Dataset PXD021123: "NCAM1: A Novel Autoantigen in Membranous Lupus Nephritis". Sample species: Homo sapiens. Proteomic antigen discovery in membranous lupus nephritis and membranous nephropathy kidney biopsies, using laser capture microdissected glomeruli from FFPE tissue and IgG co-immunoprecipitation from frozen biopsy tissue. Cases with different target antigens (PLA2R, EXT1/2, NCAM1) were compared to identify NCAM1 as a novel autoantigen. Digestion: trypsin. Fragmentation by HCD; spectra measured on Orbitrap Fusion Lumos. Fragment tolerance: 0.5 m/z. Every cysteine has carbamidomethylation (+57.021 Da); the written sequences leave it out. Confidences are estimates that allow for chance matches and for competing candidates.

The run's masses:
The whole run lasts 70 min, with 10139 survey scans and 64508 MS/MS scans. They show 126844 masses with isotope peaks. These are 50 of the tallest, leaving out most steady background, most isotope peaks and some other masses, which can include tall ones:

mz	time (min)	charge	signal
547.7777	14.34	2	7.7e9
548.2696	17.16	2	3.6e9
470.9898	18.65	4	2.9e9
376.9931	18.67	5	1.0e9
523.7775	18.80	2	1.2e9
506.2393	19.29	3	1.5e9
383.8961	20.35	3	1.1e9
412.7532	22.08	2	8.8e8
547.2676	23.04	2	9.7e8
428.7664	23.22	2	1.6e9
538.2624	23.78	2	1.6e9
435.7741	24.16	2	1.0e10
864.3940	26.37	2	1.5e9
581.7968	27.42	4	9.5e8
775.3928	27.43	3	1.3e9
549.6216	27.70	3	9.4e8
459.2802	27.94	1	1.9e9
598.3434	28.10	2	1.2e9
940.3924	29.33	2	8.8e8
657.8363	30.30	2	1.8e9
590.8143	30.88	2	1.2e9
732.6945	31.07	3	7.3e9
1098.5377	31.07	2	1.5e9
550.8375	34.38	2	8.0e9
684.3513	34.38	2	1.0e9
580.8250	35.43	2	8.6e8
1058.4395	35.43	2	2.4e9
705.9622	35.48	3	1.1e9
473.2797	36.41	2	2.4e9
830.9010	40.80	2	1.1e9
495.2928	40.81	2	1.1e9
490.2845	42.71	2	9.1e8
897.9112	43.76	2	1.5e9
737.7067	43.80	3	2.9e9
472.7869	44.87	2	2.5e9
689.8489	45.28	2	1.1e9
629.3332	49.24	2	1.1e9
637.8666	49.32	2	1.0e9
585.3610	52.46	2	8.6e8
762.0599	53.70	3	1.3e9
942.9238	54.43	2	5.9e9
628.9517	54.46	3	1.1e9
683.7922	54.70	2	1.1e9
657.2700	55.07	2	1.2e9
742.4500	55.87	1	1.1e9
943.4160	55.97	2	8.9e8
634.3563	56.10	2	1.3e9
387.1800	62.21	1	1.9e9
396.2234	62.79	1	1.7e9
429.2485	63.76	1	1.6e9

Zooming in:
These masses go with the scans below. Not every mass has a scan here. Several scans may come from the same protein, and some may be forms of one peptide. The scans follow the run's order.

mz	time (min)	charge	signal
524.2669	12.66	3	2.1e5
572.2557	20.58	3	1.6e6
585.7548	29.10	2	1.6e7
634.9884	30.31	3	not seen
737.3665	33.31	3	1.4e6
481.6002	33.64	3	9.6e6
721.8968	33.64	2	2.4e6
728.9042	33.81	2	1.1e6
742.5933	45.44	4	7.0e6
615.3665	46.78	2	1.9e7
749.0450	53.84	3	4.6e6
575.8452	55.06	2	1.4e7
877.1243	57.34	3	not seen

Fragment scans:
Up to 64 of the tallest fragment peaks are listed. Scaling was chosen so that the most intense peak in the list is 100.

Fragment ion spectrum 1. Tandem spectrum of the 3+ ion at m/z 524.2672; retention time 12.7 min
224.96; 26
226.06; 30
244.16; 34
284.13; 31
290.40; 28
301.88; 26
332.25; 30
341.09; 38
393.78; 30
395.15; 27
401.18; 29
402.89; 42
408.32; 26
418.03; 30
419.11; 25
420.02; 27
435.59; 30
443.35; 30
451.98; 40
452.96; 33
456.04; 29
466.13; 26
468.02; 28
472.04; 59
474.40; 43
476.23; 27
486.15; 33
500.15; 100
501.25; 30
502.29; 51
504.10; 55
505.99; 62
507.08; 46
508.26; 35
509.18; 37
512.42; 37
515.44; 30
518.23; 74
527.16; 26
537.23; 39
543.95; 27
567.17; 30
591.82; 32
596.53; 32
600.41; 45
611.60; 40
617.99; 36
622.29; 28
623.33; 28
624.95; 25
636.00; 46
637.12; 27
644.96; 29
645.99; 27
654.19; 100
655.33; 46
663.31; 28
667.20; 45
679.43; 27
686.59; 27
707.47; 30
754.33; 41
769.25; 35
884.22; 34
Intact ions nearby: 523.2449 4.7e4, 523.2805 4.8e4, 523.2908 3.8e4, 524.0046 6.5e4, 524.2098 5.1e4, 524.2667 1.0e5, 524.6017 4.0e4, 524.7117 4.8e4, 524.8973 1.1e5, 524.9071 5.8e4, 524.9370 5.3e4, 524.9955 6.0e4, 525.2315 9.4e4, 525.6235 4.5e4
Possible sequences: {"K[+14.0157]TGQAPGYSYTAANK": "80%"}
Annotated peaks: 226.06 -> b2-H2O, 500.15 -> b5, 501.25 -> b5 13C, 504.10 -> y5, 518.23 -> parent-H2O 3+, 527.16 -> y10-H2O 2+, 636.00 -> y12 2+, 654.19 -> b7, 655.33 -> b7 13C, 667.20 -> y6, 754.33 -> y7

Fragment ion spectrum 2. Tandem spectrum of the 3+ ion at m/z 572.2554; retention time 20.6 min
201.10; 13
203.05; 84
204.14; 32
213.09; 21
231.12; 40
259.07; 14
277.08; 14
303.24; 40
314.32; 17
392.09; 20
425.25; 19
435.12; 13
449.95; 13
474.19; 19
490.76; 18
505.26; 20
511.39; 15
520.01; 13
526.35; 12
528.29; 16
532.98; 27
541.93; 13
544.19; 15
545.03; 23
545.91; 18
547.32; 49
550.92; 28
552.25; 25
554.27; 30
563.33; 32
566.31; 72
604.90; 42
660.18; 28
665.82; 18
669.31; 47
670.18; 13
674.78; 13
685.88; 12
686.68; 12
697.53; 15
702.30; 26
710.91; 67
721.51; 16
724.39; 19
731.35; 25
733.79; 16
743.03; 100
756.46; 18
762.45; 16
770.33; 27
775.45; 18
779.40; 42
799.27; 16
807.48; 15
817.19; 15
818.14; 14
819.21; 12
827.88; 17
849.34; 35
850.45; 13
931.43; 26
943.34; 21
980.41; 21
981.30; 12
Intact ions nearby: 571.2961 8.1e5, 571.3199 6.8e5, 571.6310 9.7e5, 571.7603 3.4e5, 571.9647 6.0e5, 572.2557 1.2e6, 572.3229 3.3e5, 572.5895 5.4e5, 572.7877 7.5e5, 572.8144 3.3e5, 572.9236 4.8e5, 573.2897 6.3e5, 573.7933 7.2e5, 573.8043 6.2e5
Possible sequences: {"TEM[+15.9949]EDLMSSK[+14.0157]DDVGK": "70%", "TEM[+15.9949]EDLMSSKD[+14.0157]DVGK": "5%", "TEM[+15.9949]EDLMSSKDD[+14.0157]VGK": "5%"}
Positional isomers that this scan does not fully resolve.
Annotated peaks (top candidate): 203.05 -> a2, 204.14 -> y2, 213.09 -> b2-H2O, 231.12 -> b2, 303.24 -> y3, 425.25 -> y8 2+, 490.76 -> y9 2+, 547.32 -> y10 2+, 566.31 -> parent-H2O 3+, 604.90 -> y11 2+, 669.31 -> y12 2+, 743.03 -> y13 2+, 756.46 -> b13 2+, 762.45 -> y7, 807.48 -> y14 2+, 849.34 -> y8, 850.45 -> y8 13C, 980.41 -> y9, 981.30 -> y9 13C

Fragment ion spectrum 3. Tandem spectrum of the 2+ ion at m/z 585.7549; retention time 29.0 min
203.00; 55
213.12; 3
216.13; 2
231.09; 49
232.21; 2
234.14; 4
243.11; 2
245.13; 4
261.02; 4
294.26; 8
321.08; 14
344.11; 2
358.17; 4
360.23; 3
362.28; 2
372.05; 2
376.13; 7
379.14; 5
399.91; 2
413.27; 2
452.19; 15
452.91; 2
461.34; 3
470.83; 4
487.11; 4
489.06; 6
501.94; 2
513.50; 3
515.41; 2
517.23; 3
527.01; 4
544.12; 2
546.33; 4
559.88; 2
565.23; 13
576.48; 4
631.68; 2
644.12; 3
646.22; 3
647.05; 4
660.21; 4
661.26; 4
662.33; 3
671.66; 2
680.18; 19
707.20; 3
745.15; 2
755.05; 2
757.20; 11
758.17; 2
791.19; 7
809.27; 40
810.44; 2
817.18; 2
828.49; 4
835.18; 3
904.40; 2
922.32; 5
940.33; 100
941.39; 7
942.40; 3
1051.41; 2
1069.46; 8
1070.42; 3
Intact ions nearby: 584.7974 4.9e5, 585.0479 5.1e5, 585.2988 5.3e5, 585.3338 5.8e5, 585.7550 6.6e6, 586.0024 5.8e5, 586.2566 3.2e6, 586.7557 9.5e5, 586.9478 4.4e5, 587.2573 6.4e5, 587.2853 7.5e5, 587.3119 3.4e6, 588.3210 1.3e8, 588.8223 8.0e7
Possible sequences: {"TEMEDLMSSK": "99%"}
Annotated peaks: 203.00 -> a2, 213.12 -> b2-H2O, 216.13 -> y2-H2O, 231.09 -> b2, 234.14 -> y2, 321.08 -> y3, 344.11 -> b3-H2O, 452.19 -> y4, 565.23 -> y5, 680.18 -> y6, 809.27 -> y7, 810.44 -> y7 13C, 922.32 -> y8-H2O, 940.33 -> y8, 941.39 -> y8 13C, 1051.41 -> y9-H2O, 1069.46 -> y9, 1070.42 -> y9 13C

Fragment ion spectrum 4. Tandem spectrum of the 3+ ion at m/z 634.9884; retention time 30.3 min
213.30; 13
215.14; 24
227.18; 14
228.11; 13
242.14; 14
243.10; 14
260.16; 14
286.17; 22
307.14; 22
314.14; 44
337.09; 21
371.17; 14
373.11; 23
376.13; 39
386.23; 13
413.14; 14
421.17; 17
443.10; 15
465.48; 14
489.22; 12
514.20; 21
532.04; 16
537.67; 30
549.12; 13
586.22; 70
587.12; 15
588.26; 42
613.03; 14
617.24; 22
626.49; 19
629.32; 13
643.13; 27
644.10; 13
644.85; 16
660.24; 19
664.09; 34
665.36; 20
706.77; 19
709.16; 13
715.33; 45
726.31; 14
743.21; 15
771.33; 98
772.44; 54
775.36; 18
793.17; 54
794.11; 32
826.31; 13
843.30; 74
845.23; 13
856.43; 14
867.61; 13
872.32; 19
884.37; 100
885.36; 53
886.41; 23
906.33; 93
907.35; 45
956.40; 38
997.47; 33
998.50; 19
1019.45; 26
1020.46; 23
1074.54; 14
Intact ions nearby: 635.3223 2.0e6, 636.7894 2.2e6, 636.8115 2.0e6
Possible sequences: {"KLEE[+14.0157]EQIILEDQNCK": "30%", "K[+14.0157]LEEEQIILEDQNCK": "30%", "KLE[+14.0157]EEQIILEDQNCK": "15%", "KLEEE[+14.0157]QIILEDQNCK": "10%"}
Positional isomers that this scan does not fully resolve.
Annotated peaks (top candidate): 242.14 -> b2, 307.14 -> y2, 371.17 -> b3, 386.23 -> b6 2+, 421.17 -> y3, 514.20 -> b4, 549.12 -> y4, 664.09 -> y5, 771.33 -> b6, 772.44 -> b6 13C, 793.17 -> y6, 794.11 -> y6 13C, 884.37 -> b7, 885.36 -> b7 13C, 906.33 -> y7, 907.35 -> y7 13C, 997.47 -> b8, 998.50 -> b8 13C, 1019.45 -> y8

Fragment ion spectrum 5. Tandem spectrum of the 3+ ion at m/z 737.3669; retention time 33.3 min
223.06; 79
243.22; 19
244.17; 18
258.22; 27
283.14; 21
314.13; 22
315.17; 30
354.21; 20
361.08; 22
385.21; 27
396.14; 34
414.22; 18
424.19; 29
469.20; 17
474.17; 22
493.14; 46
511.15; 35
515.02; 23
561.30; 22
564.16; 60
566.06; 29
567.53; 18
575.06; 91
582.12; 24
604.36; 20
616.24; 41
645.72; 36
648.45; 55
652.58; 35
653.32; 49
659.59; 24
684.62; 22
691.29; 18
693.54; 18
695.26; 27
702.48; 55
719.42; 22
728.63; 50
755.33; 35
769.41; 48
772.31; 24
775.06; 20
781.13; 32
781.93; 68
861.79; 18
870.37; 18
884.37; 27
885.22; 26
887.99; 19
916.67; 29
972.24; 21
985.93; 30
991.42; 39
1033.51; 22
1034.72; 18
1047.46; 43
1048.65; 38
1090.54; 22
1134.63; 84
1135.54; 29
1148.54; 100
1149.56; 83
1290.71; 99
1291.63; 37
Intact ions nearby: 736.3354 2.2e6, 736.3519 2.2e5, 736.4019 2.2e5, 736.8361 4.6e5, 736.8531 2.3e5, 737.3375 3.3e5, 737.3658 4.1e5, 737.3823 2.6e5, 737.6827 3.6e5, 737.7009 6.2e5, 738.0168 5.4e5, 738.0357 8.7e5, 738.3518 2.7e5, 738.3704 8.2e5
Possible sequences: no peptide assigned

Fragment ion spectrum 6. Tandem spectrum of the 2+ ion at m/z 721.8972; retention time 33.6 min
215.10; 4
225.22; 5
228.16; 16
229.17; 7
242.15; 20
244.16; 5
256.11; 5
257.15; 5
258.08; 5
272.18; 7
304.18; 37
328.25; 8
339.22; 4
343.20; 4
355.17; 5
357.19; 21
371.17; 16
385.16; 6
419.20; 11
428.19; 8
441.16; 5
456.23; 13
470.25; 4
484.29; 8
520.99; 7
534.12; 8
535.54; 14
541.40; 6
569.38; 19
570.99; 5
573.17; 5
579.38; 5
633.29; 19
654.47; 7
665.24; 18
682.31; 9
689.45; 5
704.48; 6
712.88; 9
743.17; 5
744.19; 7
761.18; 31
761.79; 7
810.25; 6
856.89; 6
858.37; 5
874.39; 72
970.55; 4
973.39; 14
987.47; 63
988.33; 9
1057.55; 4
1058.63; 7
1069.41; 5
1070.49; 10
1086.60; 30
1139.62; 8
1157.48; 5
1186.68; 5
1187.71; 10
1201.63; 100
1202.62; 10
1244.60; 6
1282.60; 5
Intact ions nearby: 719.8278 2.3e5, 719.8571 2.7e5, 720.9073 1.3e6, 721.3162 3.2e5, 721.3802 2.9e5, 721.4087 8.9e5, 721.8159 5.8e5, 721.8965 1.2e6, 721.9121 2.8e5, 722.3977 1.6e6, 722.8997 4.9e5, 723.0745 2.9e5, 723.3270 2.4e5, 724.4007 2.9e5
Possible sequences: {"LKDVLLQVDDER": "99%"}
Annotated peaks: 225.22 -> b2-NH3, 242.15 -> b2, 304.18 -> y2, 339.22 -> b3-H2O, 357.19 -> b3, 419.20 -> y3, 428.19 -> a4, 456.23 -> b4, 534.12 -> y4, 541.40 -> a5, 569.38 -> b5, 633.29 -> y5, 654.47 -> a6, 665.24 -> y11 2+, 682.31 -> b6, 712.88 -> parent-H2O 2+, 761.18 -> y6, 874.39 -> y7, 970.55 -> y8-NH3, 987.47 -> y8, 988.33 -> y8 13C, 1086.60 -> y9, 1139.62 -> b10, 1201.63 -> y10, 1202.62 -> y10 13C

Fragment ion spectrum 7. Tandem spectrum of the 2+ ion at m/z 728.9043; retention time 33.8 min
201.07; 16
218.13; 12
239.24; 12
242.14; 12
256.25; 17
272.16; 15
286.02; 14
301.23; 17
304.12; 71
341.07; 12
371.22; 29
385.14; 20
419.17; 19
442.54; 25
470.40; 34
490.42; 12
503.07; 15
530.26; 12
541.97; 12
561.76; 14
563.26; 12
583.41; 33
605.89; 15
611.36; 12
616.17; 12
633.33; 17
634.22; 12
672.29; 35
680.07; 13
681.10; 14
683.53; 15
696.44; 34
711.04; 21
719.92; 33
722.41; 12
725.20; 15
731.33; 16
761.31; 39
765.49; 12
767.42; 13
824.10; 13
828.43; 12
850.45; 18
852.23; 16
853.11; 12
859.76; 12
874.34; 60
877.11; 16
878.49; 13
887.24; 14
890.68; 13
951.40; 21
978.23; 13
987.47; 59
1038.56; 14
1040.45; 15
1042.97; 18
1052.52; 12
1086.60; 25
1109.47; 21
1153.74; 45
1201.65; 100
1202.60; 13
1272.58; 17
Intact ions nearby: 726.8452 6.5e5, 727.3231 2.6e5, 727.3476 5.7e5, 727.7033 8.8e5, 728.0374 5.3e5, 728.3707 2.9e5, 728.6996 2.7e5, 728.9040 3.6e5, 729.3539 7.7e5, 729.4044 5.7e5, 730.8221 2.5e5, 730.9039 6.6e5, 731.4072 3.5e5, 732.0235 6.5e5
Relative to scan 6, the neutral mass is about 14.01 Da heavier. The peaks in common include scan 6's y2, y3, y5, y6, y7, y8, y9 and y10. Shifted by that mass: scan 6's b2 to 256.25, b3 to 371.22, b4 to 470.40, b5 to 583.41, b6 to 696.44.
Possible sequences: {"LK[+14.0157]DVLLQVDDER": "90%"}
Annotated peaks: 239.24 -> b2-NH3, 256.25 -> b2, 304.12 -> y2, 371.22 -> b3, 419.17 -> y3, 470.40 -> b4, 583.41 -> b5, 633.33 -> y5, 672.29 -> y11 2+, 696.44 -> b6, 719.92 -> parent-H2O 2+, 761.31 -> y6, 874.34 -> y7, 987.47 -> y8, 1038.56 -> b9, 1086.60 -> y9, 1153.74 -> b10, 1201.65 -> y10, 1202.60 -> y10 13C

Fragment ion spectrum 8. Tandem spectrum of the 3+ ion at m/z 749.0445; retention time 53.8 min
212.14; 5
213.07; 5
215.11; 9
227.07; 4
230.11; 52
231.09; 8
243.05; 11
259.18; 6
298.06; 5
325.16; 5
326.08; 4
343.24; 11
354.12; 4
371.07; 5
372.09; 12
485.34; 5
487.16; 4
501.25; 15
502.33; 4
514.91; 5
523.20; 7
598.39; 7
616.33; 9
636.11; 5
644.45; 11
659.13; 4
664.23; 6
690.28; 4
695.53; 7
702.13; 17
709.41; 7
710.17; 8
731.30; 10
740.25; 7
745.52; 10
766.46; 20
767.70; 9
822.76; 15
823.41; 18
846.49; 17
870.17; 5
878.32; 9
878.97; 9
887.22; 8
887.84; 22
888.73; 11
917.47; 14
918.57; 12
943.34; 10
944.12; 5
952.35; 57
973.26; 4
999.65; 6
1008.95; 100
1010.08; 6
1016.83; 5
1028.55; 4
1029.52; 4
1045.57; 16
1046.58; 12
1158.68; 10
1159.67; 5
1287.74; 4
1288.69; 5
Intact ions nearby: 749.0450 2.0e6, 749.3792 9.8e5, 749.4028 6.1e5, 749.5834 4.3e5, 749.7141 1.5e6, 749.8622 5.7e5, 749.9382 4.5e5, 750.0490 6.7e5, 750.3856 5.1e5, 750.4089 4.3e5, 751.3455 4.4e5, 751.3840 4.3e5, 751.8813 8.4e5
Possible sequences: no reliable match

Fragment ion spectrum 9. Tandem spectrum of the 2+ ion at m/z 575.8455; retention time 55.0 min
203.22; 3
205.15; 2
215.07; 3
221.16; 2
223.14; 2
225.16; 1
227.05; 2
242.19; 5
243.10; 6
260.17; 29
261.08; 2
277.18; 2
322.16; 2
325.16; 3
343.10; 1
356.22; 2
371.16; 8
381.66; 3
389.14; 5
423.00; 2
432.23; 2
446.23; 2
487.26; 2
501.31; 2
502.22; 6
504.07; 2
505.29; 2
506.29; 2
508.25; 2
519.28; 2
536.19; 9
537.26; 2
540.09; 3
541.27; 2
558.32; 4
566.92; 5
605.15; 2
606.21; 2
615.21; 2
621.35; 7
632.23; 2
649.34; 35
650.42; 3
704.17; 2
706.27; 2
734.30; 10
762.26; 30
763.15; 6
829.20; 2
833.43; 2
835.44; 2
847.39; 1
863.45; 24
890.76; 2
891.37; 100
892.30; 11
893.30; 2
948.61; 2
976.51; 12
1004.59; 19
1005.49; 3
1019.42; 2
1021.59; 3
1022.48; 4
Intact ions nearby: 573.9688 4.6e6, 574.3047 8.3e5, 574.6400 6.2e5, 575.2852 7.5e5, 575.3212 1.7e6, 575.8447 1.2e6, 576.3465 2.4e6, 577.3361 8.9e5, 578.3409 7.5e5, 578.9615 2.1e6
Possible sequences: {"LKFNTTSVIK": "90%"}
Annotated peaks: 243.10 -> y2-NH3, 260.17 -> y2, 371.16 -> b3-H2O, 381.66 -> y7 2+, 389.14 -> b3, 519.28 -> y9 2+, 566.92 -> parent-H2O 2+, 762.26 -> y7, 763.15 -> y7 13C, 863.45 -> a8, 891.37 -> b8, 892.30 -> b8 13C, 976.51 -> a9, 1004.59 -> b9, 1005.49 -> b9 13C

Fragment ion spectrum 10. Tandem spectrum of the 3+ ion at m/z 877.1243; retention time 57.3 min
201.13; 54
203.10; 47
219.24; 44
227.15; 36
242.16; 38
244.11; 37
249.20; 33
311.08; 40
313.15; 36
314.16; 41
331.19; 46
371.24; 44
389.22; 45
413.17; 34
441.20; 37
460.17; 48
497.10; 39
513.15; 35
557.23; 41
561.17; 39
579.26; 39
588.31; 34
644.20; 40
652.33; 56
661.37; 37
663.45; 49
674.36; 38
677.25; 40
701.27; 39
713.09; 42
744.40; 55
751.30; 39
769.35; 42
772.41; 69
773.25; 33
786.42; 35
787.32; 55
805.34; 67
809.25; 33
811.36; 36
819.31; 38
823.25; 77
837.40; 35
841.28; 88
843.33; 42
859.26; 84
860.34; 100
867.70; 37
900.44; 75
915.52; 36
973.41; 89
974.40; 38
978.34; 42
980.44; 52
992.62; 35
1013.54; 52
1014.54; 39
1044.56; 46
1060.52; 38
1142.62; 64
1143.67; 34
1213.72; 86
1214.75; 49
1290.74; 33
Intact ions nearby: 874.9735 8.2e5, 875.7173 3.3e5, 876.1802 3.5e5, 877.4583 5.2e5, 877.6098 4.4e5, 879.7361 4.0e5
Possible sequences: {"K[+14.0157]LEGDSTDLSDQIAELQAQIAELK": "55%", "KLE[+14.0157]GDSTDLSDQIAELQAQIAELK": "20%", "KLEGD[+14.0157]STDLSDQIAELQAQIAELK": "15%"}
Positional isomers that this scan does not fully resolve.
Annotated peaks (top candidate): 242.16 -> y2-H2O, 389.22 -> y3, 460.17 -> y4, 557.23 -> b5, 588.31 -> b11 2+, 644.20 -> b6, 652.33 -> b12 2+, 701.27 -> y6, 744.40 -> b14 2+, 772.41 -> y7, 773.25 -> y7 13C, 860.34 -> b8, 900.44 -> y8, 973.41 -> b9, 974.40 -> b9 13C, 1013.54 -> y9, 1014.54 -> y9 13C, 1060.52 -> b10, 1142.62 -> y10, 1143.67 -> y10 13C, 1213.72 -> y11, 1214.75 -> y11 13C

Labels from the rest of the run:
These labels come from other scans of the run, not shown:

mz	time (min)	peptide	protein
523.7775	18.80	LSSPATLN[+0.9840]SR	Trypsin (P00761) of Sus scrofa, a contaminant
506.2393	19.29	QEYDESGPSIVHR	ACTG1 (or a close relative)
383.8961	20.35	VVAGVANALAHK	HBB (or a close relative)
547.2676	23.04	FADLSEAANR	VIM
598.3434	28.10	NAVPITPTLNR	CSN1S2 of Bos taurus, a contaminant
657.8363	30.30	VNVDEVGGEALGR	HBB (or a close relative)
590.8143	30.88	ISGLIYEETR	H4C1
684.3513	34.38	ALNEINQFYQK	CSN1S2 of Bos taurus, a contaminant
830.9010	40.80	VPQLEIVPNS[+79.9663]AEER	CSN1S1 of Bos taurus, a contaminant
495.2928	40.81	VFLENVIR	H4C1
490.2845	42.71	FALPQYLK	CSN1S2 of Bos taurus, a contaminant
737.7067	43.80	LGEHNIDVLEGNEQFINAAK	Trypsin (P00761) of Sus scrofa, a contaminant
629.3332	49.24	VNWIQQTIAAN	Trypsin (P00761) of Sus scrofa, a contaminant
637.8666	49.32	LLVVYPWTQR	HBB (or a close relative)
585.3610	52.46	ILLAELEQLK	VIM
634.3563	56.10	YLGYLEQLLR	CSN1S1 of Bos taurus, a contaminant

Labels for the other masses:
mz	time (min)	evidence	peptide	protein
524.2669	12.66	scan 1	K[+14.0157]TGQAPGYSYTAANK (uncertain)	CYCS, if the peptide is right
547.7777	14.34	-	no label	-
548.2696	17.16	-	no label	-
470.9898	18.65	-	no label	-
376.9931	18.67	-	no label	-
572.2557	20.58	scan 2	TEM[+15.9949]EDLMSSK[+14.0157]DDVGK (site uncertain)	MYH9
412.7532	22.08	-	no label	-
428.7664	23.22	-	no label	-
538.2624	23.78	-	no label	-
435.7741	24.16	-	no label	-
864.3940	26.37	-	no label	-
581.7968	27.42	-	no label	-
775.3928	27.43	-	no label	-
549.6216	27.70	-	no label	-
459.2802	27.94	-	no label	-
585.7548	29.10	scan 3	TEMEDLMSSK	MYH9
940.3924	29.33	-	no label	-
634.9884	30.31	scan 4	KLEE[+14.0157]EQIILEDQNCK (site uncertain)	MYH9
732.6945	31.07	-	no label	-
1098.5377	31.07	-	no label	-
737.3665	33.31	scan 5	no label	-
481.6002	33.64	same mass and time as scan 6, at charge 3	LKDVLLQVDDER	MYH9
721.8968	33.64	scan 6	LKDVLLQVDDER	MYH9
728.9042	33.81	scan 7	LK[+14.0157]DVLLQVDDER	MYH9
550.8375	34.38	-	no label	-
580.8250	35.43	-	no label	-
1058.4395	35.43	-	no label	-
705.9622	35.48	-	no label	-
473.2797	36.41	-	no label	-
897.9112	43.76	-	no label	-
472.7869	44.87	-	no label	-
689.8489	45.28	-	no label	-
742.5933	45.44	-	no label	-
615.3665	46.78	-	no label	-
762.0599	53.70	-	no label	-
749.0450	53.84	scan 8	no label	-
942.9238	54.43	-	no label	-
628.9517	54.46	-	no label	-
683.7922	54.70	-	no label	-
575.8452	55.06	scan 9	LKFNTTSVIK	EFTUD2
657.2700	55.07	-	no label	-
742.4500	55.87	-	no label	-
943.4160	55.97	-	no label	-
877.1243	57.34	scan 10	K[+14.0157]LEGDSTDLSDQIAELQAQIAELK (site uncertain)	MYH9
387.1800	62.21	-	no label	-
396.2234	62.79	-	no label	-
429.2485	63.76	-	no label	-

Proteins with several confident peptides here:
- Scans 2, 3, 4, 6, 7 and 10: 5 peptides of Myosin-9 (MYH9, P35579). These scans cover residues 975-989, 1052-1075, 1504-1518 and 1844-1855 of its 1960 residues.